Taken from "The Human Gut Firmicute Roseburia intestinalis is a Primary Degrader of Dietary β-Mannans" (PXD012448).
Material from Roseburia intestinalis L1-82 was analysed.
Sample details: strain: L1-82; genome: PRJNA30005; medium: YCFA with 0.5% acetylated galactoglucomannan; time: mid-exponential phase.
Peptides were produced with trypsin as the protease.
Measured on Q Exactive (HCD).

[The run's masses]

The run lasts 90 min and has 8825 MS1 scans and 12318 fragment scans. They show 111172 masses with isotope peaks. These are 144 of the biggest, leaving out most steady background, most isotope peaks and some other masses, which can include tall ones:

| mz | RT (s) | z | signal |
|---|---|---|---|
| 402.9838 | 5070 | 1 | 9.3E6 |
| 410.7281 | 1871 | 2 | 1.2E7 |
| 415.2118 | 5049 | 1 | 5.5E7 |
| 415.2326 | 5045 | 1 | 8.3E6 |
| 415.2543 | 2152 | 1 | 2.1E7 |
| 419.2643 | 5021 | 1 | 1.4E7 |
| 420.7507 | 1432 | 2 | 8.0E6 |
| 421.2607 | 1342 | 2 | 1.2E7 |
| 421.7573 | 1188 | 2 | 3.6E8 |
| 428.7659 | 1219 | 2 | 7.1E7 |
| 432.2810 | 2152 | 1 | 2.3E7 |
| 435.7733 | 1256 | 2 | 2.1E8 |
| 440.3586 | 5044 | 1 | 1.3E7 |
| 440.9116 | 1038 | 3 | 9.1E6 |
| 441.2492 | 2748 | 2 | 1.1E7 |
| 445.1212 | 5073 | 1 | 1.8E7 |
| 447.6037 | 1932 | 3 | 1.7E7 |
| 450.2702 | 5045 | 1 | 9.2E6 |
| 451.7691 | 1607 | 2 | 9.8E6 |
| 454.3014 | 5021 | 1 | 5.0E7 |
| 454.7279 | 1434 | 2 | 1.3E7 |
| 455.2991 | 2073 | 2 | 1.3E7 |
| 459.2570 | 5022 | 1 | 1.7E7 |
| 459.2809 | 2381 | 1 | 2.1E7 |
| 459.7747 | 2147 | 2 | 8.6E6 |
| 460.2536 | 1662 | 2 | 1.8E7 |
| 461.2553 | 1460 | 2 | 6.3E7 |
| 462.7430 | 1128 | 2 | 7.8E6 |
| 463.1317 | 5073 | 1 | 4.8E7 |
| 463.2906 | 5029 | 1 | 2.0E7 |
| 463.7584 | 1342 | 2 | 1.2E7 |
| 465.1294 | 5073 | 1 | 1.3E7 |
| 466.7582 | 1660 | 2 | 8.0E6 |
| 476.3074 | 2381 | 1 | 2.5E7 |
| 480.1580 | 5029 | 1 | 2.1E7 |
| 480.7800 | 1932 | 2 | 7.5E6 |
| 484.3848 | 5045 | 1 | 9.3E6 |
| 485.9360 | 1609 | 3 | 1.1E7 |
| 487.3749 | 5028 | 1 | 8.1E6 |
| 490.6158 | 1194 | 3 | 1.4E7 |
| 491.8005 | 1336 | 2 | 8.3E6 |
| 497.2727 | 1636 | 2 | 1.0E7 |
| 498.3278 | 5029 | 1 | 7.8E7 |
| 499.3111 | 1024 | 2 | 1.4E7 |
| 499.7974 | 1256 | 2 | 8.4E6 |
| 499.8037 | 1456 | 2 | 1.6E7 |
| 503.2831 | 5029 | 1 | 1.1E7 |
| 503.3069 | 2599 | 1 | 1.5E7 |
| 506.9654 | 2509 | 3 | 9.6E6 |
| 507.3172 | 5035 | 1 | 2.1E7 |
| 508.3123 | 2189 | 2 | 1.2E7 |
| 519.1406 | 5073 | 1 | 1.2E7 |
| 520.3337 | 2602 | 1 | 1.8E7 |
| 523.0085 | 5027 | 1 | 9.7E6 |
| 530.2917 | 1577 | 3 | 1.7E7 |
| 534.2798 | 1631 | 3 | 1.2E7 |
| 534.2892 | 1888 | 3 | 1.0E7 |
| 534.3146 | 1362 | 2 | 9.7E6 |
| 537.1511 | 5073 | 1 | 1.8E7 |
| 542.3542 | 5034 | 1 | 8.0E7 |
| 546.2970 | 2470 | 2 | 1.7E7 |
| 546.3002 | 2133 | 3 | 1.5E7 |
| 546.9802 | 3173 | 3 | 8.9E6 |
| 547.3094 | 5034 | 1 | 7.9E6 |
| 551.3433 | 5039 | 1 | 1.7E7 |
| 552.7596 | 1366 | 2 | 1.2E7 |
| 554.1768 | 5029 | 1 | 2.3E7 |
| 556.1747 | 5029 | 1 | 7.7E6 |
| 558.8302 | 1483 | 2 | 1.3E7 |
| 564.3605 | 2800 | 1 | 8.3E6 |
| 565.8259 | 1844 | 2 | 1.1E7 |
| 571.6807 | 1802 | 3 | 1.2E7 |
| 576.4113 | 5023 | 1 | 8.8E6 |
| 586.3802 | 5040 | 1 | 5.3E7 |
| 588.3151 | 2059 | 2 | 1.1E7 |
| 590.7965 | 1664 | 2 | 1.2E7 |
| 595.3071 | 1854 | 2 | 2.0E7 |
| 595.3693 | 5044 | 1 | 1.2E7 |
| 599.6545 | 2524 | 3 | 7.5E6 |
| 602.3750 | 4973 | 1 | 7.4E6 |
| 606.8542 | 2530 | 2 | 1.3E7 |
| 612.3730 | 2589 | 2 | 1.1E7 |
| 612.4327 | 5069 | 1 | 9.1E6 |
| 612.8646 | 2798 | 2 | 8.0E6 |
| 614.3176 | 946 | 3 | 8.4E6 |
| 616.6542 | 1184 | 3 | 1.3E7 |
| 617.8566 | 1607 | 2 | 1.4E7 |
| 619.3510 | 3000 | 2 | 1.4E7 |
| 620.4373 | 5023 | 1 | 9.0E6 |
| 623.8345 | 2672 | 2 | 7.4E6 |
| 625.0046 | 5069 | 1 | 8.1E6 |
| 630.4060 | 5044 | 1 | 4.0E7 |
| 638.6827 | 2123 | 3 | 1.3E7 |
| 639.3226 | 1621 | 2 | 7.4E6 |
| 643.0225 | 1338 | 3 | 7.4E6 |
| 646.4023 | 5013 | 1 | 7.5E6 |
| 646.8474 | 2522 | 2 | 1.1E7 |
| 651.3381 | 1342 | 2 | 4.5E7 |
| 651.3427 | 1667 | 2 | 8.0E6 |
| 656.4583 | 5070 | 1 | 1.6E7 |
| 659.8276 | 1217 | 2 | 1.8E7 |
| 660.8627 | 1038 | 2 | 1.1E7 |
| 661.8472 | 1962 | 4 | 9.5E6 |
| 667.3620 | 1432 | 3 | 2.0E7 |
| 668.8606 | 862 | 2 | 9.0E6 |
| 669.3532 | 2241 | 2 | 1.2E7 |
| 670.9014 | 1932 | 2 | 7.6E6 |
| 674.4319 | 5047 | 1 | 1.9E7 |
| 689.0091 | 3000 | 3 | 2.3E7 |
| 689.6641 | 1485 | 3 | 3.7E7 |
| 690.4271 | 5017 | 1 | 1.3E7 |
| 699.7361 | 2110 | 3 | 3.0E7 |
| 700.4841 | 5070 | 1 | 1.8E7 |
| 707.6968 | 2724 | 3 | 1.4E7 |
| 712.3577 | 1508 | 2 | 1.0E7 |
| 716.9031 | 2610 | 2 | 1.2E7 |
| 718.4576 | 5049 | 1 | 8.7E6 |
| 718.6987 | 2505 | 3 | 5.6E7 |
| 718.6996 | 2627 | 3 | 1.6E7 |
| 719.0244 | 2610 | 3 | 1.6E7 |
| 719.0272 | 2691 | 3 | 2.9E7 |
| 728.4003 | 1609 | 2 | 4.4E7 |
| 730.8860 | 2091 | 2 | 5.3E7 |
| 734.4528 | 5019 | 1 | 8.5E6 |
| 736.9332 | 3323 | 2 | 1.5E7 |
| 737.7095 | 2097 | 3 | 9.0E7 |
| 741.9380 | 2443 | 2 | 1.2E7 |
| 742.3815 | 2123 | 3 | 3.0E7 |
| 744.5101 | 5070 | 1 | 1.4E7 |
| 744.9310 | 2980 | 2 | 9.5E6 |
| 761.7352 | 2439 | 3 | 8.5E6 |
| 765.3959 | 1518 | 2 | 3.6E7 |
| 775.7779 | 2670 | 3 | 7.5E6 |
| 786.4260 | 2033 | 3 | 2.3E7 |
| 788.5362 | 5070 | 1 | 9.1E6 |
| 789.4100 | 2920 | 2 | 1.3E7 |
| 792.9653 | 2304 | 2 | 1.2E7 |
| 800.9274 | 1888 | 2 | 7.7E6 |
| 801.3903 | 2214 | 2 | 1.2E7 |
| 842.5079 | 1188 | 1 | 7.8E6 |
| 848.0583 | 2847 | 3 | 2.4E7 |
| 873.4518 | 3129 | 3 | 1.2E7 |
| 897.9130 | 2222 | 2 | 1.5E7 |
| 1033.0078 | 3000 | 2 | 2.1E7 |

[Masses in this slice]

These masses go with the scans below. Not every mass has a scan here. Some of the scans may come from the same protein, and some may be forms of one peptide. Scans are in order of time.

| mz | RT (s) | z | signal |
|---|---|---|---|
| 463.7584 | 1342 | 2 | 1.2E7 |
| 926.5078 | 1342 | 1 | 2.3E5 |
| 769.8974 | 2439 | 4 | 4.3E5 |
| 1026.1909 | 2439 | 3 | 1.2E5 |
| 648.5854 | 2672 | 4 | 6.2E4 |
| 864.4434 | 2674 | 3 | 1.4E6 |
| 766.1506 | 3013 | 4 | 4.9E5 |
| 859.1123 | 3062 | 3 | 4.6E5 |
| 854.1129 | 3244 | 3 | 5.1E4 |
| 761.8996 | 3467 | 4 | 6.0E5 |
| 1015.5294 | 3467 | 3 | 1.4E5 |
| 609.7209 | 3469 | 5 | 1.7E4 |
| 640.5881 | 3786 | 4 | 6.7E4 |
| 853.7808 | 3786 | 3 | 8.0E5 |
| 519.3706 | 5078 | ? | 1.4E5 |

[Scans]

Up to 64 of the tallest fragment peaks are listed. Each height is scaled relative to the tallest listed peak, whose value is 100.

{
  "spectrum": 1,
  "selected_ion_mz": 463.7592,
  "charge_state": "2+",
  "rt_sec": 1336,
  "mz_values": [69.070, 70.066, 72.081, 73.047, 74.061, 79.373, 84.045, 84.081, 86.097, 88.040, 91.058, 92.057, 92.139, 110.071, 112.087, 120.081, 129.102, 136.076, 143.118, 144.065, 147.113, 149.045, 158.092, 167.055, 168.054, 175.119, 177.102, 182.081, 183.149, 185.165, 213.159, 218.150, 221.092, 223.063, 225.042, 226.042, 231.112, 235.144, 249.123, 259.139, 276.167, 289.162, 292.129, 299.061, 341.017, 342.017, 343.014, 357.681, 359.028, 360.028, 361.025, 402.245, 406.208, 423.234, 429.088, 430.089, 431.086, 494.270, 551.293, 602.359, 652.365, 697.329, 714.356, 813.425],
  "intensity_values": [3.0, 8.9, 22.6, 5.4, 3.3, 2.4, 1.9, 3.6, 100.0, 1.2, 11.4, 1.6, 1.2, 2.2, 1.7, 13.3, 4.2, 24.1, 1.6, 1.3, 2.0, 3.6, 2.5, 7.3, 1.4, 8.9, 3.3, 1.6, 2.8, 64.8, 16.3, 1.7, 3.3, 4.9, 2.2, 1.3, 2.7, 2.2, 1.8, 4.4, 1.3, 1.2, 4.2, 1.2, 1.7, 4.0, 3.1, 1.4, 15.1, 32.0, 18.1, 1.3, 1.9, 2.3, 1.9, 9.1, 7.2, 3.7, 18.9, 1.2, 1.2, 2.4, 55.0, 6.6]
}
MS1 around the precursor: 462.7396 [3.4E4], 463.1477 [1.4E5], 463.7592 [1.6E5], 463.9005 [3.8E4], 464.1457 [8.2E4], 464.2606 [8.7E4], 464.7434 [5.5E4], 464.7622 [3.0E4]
Sequences that fit: {"IVYGAFTR": 0.99}
Fragment matches:
86.097: imm L/I
185.165: a2
714.356: y6
136.076: imm Y
72.081: imm V
551.293: y5
213.159: b2
120.081: imm F
175.119: y1
813.425: y7
259.139: y2-NH3
292.129: internal YGA
494.270: y4
74.061: imm T
221.092: internal YG
231.112: internal FT-H2O
158.092: y1-NH3
697.329: y6-NH3
423.234: y3
406.208: y3-NH3
249.123: internal FT
112.087: imm R-NH3
357.681: y6++
276.167: y2

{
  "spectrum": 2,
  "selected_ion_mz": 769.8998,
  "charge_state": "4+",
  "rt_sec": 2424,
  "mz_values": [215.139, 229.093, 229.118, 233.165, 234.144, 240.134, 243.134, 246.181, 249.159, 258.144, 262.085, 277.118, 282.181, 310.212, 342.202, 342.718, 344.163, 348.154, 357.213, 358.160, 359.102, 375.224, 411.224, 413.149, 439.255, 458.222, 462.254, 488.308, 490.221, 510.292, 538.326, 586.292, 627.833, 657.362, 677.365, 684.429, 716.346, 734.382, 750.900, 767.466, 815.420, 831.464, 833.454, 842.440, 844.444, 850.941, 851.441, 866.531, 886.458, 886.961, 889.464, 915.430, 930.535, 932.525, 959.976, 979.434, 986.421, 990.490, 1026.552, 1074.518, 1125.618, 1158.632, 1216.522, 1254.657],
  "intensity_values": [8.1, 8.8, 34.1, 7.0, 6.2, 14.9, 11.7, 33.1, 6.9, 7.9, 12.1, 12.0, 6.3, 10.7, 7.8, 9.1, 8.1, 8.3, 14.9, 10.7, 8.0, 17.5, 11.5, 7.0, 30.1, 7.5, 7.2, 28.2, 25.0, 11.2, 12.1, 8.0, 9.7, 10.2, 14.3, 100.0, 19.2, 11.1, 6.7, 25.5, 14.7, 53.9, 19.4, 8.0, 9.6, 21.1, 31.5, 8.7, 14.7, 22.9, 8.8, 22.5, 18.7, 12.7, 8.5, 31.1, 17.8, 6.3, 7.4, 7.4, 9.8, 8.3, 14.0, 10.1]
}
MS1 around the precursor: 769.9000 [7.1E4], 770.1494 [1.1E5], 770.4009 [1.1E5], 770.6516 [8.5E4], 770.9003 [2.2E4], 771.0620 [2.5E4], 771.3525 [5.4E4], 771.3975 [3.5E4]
Sequences that fit: {"VEEKTEKPALEVFEAAM[+15.9949]NNVM[+15.9949]PVLEVK": 0.99}
Fragment matches:
684.429: y6
831.464: y7
229.118: b2
246.181: y2
851.441: b15++ M+1
439.255: internal PVLE
488.308: y4
767.466: y7-CH4SO
886.961: b16++ M+1
850.941: b15++
716.346: b6
930.535: y8
375.224: y3
240.134: internal EK-H2O
357.213: y3-H2O
815.420: b14++
886.458: b16++
677.365: b12++
262.085: internal M[+15.9949]N
538.326: internal PVLEV
277.118: internal FE
243.134: internal LE
411.224: internal PALE
510.292: internal PALEV
358.160: b3
310.212: internal PVL
657.362: internal PALEVF
1254.657: b11
1125.618: b10
627.833: b11++
844.444: b7
342.718: y6++
229.093: internal NN
866.531: y8-CH4SO
959.976: b17++
348.154: internal FEA
344.163: internal VM[+15.9949]P
215.139: internal LE-CO
258.144: internal EK
342.202: internal LEV
750.900: b13++
282.181: internal PAL

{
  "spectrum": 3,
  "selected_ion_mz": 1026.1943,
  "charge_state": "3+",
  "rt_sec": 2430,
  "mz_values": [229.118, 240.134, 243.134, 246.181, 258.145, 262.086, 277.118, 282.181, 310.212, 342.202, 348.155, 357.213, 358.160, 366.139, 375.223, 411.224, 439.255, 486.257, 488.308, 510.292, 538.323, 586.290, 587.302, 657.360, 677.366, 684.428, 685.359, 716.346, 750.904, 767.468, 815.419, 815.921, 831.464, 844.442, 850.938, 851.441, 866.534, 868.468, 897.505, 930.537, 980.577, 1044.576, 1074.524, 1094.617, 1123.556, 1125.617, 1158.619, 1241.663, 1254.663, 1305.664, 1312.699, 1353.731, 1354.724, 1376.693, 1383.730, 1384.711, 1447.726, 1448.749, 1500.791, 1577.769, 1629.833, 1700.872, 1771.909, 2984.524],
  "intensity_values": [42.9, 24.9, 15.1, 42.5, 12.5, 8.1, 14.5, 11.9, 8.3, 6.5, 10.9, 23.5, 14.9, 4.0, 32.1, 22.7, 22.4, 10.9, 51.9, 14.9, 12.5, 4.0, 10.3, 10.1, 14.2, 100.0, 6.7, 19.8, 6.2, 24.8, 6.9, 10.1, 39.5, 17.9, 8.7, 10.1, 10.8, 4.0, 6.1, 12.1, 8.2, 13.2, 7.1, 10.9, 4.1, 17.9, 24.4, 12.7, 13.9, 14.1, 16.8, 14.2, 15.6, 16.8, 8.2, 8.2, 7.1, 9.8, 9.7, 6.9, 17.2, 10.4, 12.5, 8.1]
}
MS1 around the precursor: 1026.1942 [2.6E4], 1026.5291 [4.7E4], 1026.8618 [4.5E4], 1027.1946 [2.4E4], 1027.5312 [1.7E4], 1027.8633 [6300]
Same neutral mass as scan 2, at another charge and at about the same time. Shared peaks include that scan's b14++, b15++, y2, y3, y4, y6, y7 and y8.
Sequences that fit: {"VEEKTEKPALEVFEAAM[+15.9949]NNVM[+15.9949]PVLEVK": 0.99}
Fragment matches:
684.428: y6
488.308: y4
229.118: b2
246.181: y2
831.464: y7
375.223: y3
240.134: internal EK-H2O
767.468: y7-CH4SO
1158.619: y10
357.213: y3-H2O
411.224: internal PALE
439.255: internal PVLE
716.346: b6
844.442: b7
1125.617: b10
1629.833: b14
1376.693: y12
1312.699: y12-CH4SO
1354.724: b12 M+1
243.134: internal LE
358.160: b3
510.292: internal PALEV
277.118: internal FE
1353.731: b12
677.366: b12++
1305.664: y11
1254.663: b11
1044.576: y9
1241.663: y11-CH4SO
258.145: internal EK
538.323: internal PVLEV
1771.909: b16
930.537: y8
282.181: internal PAL
348.155: internal FEA
486.257: b4
1094.617: y10-CH4SO
866.534: y8-CH4SO
1700.872: b15
587.302: b5
851.441: b15++ M+1
657.360: internal PALEVF
815.921: b14++ M+1
1500.791: b13
850.938: b15++
310.212: internal PVL
1383.730: y13-CH4SO
980.577: y9-CH4SO
262.086: internal M[+15.9949]N
1447.726: y13
815.419: b14++
342.202: internal LEV
750.904: b13++
1123.556: b20++

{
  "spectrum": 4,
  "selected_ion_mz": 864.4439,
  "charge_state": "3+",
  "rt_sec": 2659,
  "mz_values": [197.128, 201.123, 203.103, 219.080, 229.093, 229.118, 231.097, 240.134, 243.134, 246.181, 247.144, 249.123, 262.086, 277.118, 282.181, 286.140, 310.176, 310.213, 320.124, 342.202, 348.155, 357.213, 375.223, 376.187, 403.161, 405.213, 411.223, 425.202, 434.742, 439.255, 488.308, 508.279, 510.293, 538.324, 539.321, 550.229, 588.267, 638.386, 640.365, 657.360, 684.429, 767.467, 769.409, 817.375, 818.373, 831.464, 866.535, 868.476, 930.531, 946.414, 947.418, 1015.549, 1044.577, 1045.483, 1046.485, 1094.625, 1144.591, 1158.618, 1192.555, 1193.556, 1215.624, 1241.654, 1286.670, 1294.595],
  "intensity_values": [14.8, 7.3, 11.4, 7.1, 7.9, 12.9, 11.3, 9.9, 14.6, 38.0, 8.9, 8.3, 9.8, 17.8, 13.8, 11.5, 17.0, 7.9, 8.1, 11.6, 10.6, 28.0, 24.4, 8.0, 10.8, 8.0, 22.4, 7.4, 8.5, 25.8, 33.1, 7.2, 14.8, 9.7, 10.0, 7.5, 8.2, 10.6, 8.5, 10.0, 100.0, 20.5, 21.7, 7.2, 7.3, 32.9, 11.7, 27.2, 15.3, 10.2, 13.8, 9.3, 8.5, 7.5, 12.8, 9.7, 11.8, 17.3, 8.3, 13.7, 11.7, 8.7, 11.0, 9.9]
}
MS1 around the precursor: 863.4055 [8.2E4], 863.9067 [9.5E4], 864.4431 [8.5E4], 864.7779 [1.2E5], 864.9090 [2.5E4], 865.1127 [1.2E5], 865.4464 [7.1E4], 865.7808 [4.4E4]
Compared with scan 3, the neutral mass is about 485.25 Da lighter. Shared peaks include that scan's y2, y3, y4, y6, y7, y8, y9 and y10. Moved by the same mass, divided by the ion's charge: scan 3's b6 to 231.097 (b2 here), b10 to 640.365 (b6 here), b11 to 769.409 (b7 here), b12 to 868.476 (b8 here), b12++ to 434.742 (b8++ here).
Sequences that fit: {"TEKPALEVFEAAM[+15.9949]NNVM[+15.9949]PVLEVK": 0.99}
Fragment matches:
684.429: y6
246.181: y2
488.308: y4
831.464: y7
357.213: y3-H2O
868.476: b8
439.255: internal PVLE
375.223: y3
411.223: internal PALE
769.409: b7
767.467: y7-CH4SO
277.118: internal FE
1158.618: y10
930.531: y8
510.293: internal PALEV
197.128: internal PV
243.134: internal LE
282.181: internal PAL
229.118: internal EV
1144.591: b10
866.535: y8-CH4SO
1215.624: b11
342.202: internal LEV
203.103: a2
231.097: b2
1286.670: b12
348.155: internal FEA
657.360: internal PALEVF
262.086: internal M[+15.9949]N
1094.625: y10-CH4SO
538.324: internal PVLEV
1015.549: b9
247.144: internal VF
1241.654: y11-CH4SO
1044.577: y9
434.742: b8++
640.365: b6
249.123: internal FE-CO
376.187: internal EVF
310.213: internal PVL
229.093: internal NN
201.123: internal EV-CO
508.279: b9++
219.080: internal AM[+15.9949]

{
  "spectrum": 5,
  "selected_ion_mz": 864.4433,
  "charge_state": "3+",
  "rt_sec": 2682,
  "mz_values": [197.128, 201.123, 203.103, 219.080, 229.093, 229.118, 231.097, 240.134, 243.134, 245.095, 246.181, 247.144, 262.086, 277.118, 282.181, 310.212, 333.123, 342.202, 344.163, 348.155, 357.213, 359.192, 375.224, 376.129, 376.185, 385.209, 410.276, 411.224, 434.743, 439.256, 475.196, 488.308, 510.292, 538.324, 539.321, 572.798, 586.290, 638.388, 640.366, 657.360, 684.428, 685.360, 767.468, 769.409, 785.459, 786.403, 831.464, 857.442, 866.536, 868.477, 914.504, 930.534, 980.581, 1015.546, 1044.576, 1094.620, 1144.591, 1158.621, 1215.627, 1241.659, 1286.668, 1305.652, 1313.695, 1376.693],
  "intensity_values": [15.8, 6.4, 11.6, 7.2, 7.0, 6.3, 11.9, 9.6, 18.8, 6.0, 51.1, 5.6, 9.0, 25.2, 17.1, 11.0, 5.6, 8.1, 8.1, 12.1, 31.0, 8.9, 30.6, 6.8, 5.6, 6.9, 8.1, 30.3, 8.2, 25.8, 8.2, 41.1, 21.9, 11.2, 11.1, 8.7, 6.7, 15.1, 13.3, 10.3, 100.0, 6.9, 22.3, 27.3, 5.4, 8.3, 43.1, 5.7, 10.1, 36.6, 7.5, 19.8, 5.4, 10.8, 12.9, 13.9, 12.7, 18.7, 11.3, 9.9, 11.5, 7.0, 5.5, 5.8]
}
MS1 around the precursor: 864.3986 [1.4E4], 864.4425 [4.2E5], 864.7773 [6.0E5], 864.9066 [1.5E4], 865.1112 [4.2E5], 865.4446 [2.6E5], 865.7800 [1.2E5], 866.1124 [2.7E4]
The same precursor as scan 4 and at about the same time. Recurring here: scan 4's y2, y3, y4, y6, y7, y8, y9 and y10.
Sequences that fit: {"TEKPALEVFEAAM[+15.9949]NNVM[+15.9949]PVLEVK": 0.99}
Fragment matches:
684.428: y6
246.181: y2
831.464: y7
488.308: y4
868.477: b8
357.213: y3-H2O
375.224: y3
411.224: internal PALE
769.409: b7
439.256: internal PVLE
277.118: internal FE
767.468: y7-CH4SO
510.292: internal PALEV
930.534: y8
243.134: internal LE
1158.621: y10
282.181: internal PAL
197.128: internal PV
1094.620: y10-CH4SO
640.366: b6
1044.576: y9
1144.591: b10
348.155: internal FEA
231.097: b2
203.103: a2
1286.668: b12
1215.627: b11
538.324: internal PVLEV
310.212: internal PVL
1015.546: b9
657.360: internal PALEVF
866.536: y8-CH4SO
1241.659: y11-CH4SO
262.086: internal M[+15.9949]N
359.192: b3
572.798: b10++
434.743: b8++
475.196: internal M[+15.9949]NNV
344.163: internal VM[+15.9949]P
410.276: internal KPAL
342.202: internal LEV
219.080: internal AM[+15.9949]
1305.652: y11
229.093: internal NN
385.209: b7++
376.129: internal M[+15.9949]NN
201.123: internal EV-CO
229.118: internal EV
245.095: internal M[+15.9949]P
1376.693: y12
333.123: internal AM[+15.9949]N
247.144: internal VF
376.185: internal EVF
980.581: y9-CH4SO

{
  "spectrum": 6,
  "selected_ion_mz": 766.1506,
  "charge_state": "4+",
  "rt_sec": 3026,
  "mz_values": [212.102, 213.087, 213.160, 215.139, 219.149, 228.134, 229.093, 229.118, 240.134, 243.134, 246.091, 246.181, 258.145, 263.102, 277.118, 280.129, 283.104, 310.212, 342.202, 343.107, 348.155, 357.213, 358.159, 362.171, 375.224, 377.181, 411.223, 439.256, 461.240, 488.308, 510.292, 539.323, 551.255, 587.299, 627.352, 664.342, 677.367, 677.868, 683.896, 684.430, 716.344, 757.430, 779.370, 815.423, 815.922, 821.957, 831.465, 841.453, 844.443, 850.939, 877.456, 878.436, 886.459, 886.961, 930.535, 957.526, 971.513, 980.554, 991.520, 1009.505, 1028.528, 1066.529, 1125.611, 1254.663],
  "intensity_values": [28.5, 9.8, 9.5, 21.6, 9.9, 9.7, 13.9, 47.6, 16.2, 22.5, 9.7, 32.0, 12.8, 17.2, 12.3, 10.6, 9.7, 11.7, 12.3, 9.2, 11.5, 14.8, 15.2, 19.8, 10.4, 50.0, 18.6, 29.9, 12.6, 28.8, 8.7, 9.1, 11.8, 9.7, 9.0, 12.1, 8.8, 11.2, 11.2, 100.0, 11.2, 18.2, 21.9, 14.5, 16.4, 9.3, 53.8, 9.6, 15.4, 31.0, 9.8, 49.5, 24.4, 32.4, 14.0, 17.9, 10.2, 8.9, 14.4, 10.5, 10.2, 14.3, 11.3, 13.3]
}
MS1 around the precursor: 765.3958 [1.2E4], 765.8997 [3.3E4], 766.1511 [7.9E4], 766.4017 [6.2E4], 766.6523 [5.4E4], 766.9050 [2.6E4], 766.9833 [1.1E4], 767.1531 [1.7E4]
Sequences that fit: {"VEEKTEKPALEVFEAAMNNVM[+15.9949]PVLEVK selected as M+1": 0.80, "VEEKTEKPALEVFEAAMN[+0.9840]NVM[+15.9949]PVLEVK": 0.10, "VEEKTEKPALEVFEAAMNN[+0.9840]VM[+15.9949]PVLEVK": 0.05}
A deamidated peptide is hard to tell from a heavier isotope of the unmodified one.
Fragment matches (first sequence):
684.430: y6
831.465: y7
229.118: b2
886.961: b16++ M+1
246.181: y2
850.939: b15++
439.256: internal PVLE
488.308: y4
886.459: b16++
411.223: internal PALE
815.922: b14++ M+1
844.443: b7
358.159: b3
357.213: y3-H2O
815.423: b14++
930.535: y8
1254.663: b11
342.202: internal LEV
310.212: internal PVL
348.155: internal FEA
1125.611: b10
716.344: b6
677.868: b12++ M+1
375.224: y3
877.456: b16-H2O++
587.299: b5
677.367: b12++
510.292: internal PALEV

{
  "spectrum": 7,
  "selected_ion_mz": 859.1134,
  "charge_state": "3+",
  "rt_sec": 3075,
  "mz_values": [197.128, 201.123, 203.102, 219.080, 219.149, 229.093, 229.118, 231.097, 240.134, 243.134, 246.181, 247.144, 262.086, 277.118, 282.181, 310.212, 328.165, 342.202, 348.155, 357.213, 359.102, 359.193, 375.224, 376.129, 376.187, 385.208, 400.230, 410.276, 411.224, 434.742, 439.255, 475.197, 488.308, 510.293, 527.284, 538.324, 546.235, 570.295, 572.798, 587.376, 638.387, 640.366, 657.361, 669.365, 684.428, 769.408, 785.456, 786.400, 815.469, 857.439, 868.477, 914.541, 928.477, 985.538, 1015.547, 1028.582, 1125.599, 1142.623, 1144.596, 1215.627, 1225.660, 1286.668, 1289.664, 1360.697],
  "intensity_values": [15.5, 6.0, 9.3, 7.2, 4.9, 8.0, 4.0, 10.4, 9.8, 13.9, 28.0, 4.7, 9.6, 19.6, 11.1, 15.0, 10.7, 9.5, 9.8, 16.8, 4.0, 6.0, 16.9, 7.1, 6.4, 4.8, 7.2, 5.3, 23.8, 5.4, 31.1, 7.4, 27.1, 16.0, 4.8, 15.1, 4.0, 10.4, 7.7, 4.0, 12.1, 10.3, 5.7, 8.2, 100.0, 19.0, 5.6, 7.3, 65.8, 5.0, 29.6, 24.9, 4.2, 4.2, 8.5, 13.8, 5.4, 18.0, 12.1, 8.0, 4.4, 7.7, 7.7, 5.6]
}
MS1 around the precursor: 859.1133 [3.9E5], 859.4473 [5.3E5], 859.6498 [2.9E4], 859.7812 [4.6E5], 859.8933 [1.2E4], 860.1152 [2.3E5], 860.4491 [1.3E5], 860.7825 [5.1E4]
Compared with scan 5, the neutral mass is about 15.99 Da lighter. Shared peaks include that scan's b10, b10++, b11, b12, y2, y3, y4 and y6. Moved by the same mass: scan 5's y7 to 815.469, y8 to 914.541, y9 to 1028.582, y10 to 1142.623, y11 to 1289.664.
Sequences that fit: {"TEKPALEVFEAAM[+15.9949]NNVMPVLEVK": 0.99}
Fragment matches:
684.428: y6
815.469: y7
439.255: internal PVLE
868.477: b8
246.181: y2
488.308: y4
914.541: y8
411.224: internal PALE
277.118: internal FE
769.408: b7
1142.623: y10
375.224: y3
357.213: y3-H2O
510.293: internal PALEV
197.128: internal PV
538.324: internal PVLEV
310.212: internal PVL
243.134: internal LE
1028.582: y9
1144.596: b10
282.181: internal PAL
231.097: b2
640.366: b6
348.155: internal FEA
262.086: internal M[+15.9949]N
342.202: internal LEV
203.102: a2
1015.547: b9
1215.627: b11
229.093: internal NN
1286.668: b12
572.798: b10++
1289.664: y11
475.197: internal M[+15.9949]NNV
219.080: internal AM[+15.9949]
376.129: internal M[+15.9949]NN
376.187: internal EVF
201.123: internal EV-CO
359.193: b3
657.361: internal PALEVF
1360.697: y12
1125.599: y10-NH3
434.742: b8++
410.276: internal KPAL
219.149: internal VF-CO
385.208: b7++
527.284: b5
247.144: internal VF
1225.660: y11-CH4SO
229.118: internal EV
587.376: y5

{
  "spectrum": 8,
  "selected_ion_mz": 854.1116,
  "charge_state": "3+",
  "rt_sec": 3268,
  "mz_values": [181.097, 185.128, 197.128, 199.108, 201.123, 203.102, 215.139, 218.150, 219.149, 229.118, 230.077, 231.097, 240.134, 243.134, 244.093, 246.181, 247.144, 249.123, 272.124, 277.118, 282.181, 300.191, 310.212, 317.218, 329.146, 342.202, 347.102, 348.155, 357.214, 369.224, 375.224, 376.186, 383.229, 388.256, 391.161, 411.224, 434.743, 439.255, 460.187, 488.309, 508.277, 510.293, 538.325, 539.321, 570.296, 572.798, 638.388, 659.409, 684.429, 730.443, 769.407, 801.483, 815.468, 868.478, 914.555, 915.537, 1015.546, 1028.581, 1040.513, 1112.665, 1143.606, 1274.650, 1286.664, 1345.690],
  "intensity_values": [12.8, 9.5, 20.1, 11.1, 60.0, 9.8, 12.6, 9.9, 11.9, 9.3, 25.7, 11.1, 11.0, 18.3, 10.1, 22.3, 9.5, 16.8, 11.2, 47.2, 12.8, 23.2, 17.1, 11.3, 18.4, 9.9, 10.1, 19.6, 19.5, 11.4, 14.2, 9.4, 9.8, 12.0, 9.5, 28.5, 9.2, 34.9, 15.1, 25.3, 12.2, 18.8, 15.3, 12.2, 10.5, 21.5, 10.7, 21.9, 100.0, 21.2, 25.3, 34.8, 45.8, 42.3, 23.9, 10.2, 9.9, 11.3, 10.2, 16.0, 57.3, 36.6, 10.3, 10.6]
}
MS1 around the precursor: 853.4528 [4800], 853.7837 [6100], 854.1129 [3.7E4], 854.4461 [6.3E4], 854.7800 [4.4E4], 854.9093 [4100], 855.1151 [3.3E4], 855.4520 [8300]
Relative to scan 7, the neutral mass is about 15.01 Da lighter. Shared peaks include scan 7's b10++, b12, y2, y3, y4, y6, y7 and y9. Shifted by that mass: scan 7's y11 to 1274.650, y12 to 1345.690.
Sequences that fit: {"TEKPALEVFEAAMN[+0.9840]NVMPVLEVK": 0.95}
Fragment matches:
684.429: y6
201.123: internal EV-CO
1143.606: y10
277.118: internal FE
815.468: y7
868.478: b8
1274.650: y11
439.255: internal PVLE
411.224: internal PALE
230.077: internal N[+0.9840]N
488.309: y4
769.407: b7
246.181: y2
572.798: b10++
197.128: internal PV
348.155: internal FEA
357.214: y3-H2O
510.293: internal PALEV
329.146: internal N[+0.9840]NV
243.134: internal LE
310.212: internal PVL
249.123: internal FE-CO
538.325: internal PVLEV
460.187: internal MN[+0.9840]NV
375.224: y3
282.181: internal PAL
215.139: internal LE-CO
508.277: b9++
219.149: internal VF-CO
1028.581: y9
272.124: internal EAA
231.097: b2
1345.690: y12
1286.664: b12
1015.546: b9
342.202: internal LEV
203.102: a2
185.128: internal AL
247.144: internal VF
376.186: internal EVF
229.118: internal EV
434.743: b8++

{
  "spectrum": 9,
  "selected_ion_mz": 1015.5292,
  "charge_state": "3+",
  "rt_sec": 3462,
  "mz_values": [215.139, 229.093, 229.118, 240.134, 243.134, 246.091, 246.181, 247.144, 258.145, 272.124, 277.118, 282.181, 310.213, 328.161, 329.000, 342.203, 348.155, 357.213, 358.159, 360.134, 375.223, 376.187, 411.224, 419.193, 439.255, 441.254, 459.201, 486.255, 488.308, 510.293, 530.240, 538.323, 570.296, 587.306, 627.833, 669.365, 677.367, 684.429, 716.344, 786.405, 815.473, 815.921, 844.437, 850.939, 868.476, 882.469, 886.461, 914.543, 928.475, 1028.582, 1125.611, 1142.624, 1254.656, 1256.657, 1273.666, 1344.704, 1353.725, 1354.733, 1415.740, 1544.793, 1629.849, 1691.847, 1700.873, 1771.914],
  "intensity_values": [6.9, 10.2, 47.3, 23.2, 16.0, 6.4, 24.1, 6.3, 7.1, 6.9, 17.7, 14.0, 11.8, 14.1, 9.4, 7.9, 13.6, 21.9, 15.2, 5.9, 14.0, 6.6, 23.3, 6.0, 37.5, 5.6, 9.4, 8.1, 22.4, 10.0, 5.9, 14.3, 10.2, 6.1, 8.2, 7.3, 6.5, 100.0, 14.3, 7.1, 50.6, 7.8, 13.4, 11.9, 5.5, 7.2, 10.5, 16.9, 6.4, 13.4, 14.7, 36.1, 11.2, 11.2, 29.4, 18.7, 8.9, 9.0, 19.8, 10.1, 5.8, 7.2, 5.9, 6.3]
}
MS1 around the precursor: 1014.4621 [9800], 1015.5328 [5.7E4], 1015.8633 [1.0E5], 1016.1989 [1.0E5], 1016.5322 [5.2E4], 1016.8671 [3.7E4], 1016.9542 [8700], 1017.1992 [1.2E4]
Relative to scan 3, the neutral mass is about 32.00 Da lighter. Recurring here: scan 3's b14, b15, b15++, b16, y2, y3, y4 and y6. Moved by the same mass: that scan's y11 to 1273.666, y12 to 1344.704, y13 to 1415.740.
Sequences that fit: {"VEEKTEKPALEVFEAAMNNVMPVLEVK": 0.99}
Fragment matches:
684.429: y6
815.473: y7
229.118: b2
439.255: internal PVLE
1142.624: y10
1273.666: y11
246.181: y2
411.224: internal PALE
240.134: internal EK-H2O
488.308: y4
357.213: y3-H2O
1415.740: y13
1344.704: y12
277.118: internal FE
914.543: y8
243.134: internal LE
358.159: b3
1125.611: b10
538.323: internal PVLEV
716.344: b6
328.161: internal NNV
282.181: internal PAL
375.223: y3
348.155: internal FEA
1028.582: y9
844.437: b7
850.939: b15++
310.213: internal PVL
1254.656: b11
886.461: b16++
229.093: internal NN
1544.793: y14
510.293: internal PALEV
459.201: internal MNNV
1354.733: b12 M+1
1353.725: b12
627.833: b11++
486.255: b4
342.203: internal LEV
1691.847: y15
258.145: internal EK
215.139: internal LE-CO
272.124: internal EAA
376.187: internal EVF
677.367: b12++
246.091: internal MN
1771.914: b16
247.144: internal VF
587.306: b5
419.193: internal FEAA
360.134: internal MNN
1700.873: b15
1629.849: b14
441.254: internal MPVL

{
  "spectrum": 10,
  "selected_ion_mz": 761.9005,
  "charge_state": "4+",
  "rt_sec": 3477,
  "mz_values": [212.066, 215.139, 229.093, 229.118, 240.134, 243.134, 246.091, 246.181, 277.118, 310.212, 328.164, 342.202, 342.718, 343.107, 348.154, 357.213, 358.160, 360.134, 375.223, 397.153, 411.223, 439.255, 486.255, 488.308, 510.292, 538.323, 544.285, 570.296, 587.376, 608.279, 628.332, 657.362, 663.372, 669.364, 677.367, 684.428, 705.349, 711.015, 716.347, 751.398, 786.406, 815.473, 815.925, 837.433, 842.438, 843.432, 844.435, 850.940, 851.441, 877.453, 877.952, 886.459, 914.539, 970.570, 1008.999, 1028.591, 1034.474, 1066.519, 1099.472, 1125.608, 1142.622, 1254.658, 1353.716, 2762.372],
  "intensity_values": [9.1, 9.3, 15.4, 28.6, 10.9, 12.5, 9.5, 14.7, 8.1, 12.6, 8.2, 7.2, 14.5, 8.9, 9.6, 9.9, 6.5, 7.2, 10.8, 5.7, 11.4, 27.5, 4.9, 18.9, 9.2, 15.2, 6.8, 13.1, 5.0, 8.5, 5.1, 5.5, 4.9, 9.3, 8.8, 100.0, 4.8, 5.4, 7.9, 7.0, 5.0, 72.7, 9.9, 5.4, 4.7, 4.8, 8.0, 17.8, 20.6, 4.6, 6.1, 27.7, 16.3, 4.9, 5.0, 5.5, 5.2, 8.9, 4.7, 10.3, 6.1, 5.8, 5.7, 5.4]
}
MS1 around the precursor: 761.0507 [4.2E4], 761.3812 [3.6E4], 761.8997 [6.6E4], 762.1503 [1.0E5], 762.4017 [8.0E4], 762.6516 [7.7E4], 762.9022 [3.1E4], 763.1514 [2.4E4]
Same neutral mass as scan 9, in a different charge state and at about the same time. Shared peaks include scan 9's b16++, y2, y3, y4, y6, y7, y8 and y10.
Sequences that fit: {"VEEKTEKPALEVFEAAMNNVMPVLEVK": 0.99}
Fragment matches:
684.428: y6
815.473: y7
229.118: b2
886.459: b16++
439.255: internal PVLE
851.441: b15++ M+1
488.308: y4
850.940: b15++
914.539: y8
229.093: internal NN
538.323: internal PVLEV
246.181: y2
342.718: y6++
310.212: internal PVL
243.134: internal LE
411.223: internal PALE
375.223: y3
1125.608: b10
357.213: y3-H2O
348.154: internal FEA
246.091: internal MN
215.139: internal LE-CO
510.292: internal PALEV
677.367: b12++
328.164: internal NNV
277.118: internal FE
844.435: b7
716.347: b6
360.134: internal MNN
342.202: internal LEV
358.160: b3
1142.622: y10
877.952: b16-NH3++
1254.658: b11
1353.716: b12
657.362: internal PALEVF
711.015: b19+++
628.332: y11-H2O++
587.376: y5
1008.999: b18++
486.255: b4
877.453: b16-H2O++

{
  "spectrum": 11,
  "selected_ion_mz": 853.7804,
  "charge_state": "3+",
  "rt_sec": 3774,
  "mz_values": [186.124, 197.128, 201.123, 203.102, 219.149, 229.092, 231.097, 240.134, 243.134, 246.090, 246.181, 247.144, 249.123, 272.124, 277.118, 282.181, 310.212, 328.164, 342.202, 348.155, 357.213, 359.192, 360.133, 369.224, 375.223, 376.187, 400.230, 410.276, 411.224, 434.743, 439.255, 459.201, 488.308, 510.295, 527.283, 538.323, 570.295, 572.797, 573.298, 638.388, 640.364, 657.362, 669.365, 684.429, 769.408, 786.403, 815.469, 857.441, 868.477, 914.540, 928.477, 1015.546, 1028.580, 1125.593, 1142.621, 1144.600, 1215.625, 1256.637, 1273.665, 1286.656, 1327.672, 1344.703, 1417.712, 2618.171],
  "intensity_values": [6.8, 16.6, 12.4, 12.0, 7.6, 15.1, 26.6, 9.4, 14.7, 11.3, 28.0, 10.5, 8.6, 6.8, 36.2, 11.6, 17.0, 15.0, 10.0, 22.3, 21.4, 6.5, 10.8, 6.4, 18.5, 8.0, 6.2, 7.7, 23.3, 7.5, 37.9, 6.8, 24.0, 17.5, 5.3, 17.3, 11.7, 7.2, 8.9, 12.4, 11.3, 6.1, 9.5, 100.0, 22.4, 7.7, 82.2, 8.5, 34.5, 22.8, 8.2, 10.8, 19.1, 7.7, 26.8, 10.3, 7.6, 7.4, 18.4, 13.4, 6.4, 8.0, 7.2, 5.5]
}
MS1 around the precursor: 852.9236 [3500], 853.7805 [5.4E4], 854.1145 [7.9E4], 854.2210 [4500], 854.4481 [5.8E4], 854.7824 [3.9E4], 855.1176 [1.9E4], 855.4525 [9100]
Relative to scan 8, this peptide measures about 0.99 Da lighter. Recurring here: scan 8's b10++, b12, y2, y3, y4, y6, y7 and y9. Shifted by that mass: that scan's y10 to 1142.621, y11 to 1273.665, y12 to 1344.703.
Sequences that fit: {"TEKPALEVFEAAMNNVMPVLEVK": 0.99}
Fragment matches:
684.429: y6
815.469: y7
439.255: internal PVLE
277.118: internal FE
868.477: b8
246.181: y2
1142.621: y10
231.097: b2
488.308: y4
411.224: internal PALE
914.540: y8
769.408: b7
348.155: internal FEA
357.213: y3-H2O
1028.580: y9
375.223: y3
1273.665: y11
510.295: internal PALEV
538.323: internal PVLEV
310.212: internal PVL
197.128: internal PV
229.092: internal NN
328.164: internal NNV
243.134: internal LE
1286.656: b12
203.102: a2
282.181: internal PAL
246.090: internal MN
640.364: b6
360.133: internal MNN
1015.546: b9
247.144: internal VF
342.202: internal LEV
573.298: b10++ M+1
249.123: internal FE-CO
1344.703: y12
376.187: internal EVF
410.276: internal KPAL
1125.593: y10-NH3
219.149: internal VF-CO
1215.625: b11
434.743: b8++
1256.637: y11-NH3
1417.712: b13
572.797: b10++
272.124: internal EAA
459.201: internal MNNV
359.192: b3
1327.672: y12-NH3
657.362: internal PALEVF
527.283: b5

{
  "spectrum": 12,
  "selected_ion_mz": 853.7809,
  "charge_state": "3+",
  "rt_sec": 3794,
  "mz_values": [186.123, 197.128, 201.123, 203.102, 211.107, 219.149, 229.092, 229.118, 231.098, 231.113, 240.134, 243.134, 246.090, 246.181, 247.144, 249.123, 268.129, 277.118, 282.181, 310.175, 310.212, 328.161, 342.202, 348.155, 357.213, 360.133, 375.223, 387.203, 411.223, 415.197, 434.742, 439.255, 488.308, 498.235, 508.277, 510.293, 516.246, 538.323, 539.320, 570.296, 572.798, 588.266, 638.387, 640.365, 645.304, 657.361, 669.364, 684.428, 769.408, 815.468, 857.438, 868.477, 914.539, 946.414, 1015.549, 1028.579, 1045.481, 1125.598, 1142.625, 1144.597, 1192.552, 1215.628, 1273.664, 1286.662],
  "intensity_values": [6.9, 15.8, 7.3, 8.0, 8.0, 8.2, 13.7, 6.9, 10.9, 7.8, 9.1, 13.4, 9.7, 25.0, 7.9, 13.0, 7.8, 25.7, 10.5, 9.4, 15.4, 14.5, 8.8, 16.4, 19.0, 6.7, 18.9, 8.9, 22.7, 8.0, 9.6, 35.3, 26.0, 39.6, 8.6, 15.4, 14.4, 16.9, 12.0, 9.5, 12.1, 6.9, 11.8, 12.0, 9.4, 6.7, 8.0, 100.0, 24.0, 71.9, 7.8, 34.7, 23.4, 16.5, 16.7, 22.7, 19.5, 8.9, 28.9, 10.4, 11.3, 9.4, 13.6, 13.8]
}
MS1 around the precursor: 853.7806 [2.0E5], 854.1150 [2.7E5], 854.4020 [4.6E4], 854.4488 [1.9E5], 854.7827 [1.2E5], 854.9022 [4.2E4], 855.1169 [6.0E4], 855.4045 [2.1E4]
The same precursor as scan 11 and at about the same time. Recurring here: scan 11's y3, y4, y6, y7, y8, y9, y10 and y11.
Sequences that fit: {"TEKPALEVFEAAMNNVMPVLEVK": 0.99}
Fragment matches:
684.428: y6
815.468: y7
439.255: internal PVLE
868.477: b8
1142.625: y10
488.308: y4
277.118: internal FE
246.181: y2
769.408: b7
914.539: y8
411.223: internal PALE
1028.579: y9
357.213: y3-H2O
375.223: y3
538.323: internal PVLEV
1015.549: b9
348.155: internal FEA
197.128: internal PV
310.212: internal PVL
510.293: internal PALEV
328.161: internal NNV
1286.662: b12
229.092: internal NN
1273.664: y11
243.134: internal LE
249.123: internal FE-CO
572.798: b10++
640.365: b6
231.098: b2
282.181: internal PAL
1144.597: b10
246.090: internal MN
434.742: b8++
1215.628: b11
1125.598: y10-NH3
342.202: internal LEV
508.277: b9++
219.149: internal VF-CO
203.102: a2
211.107: internal EV-H2O
247.144: internal VF
201.123: internal EV-CO
229.118: internal EV
360.133: internal MNN
657.361: internal PALEVF

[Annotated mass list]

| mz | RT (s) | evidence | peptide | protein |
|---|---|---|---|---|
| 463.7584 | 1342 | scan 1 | IVYGAFTR | rpsG |
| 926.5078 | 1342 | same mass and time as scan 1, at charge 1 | IVYGAFTR | rpsG |
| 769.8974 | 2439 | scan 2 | VEEKTEKPALEVFEAAM[+15.9949]NNVM[+15.9949]PVLEVK | rpsG |
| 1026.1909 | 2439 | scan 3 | VEEKTEKPALEVFEAAM[+15.9949]NNVM[+15.9949]PVLEVK | rpsG |
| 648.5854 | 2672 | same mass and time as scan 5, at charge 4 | TEKPALEVFEAAM[+15.9949]NNVM[+15.9949]PVLEVK | rpsG |
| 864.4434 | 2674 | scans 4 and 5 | TEKPALEVFEAAM[+15.9949]NNVM[+15.9949]PVLEVK | rpsG |
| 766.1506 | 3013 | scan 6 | VEEKTEKPALEVFEAAMNNVM[+15.9949]PVLEVK selected as M+1 (uncertain) | rpsG |
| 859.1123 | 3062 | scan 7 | TEKPALEVFEAAM[+15.9949]NNVMPVLEVK | rpsG |
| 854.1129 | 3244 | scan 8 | TEKPALEVFEAAMN[+0.9840]NVMPVLEVK | rpsG |
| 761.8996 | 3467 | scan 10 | VEEKTEKPALEVFEAAMNNVMPVLEVK | rpsG |
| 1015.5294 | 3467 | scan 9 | VEEKTEKPALEVFEAAMNNVMPVLEVK | rpsG |
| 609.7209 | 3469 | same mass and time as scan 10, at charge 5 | VEEKTEKPALEVFEAAMNNVMPVLEVK | rpsG |
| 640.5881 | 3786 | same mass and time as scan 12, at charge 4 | TEKPALEVFEAAMNNVMPVLEVK | rpsG |
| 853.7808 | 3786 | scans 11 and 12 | TEKPALEVFEAAMNNVMPVLEVK | rpsG |
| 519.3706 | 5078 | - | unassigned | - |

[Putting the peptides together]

- Scans 1, 2, 3, 4, 5, 6, 7, 8, 9, 10, 11 and 12: 3 peptides of Small ribosomal subunit protein uS7 (rpsG, C7GG89). These scans cover residues 49-83 of its 163 residues.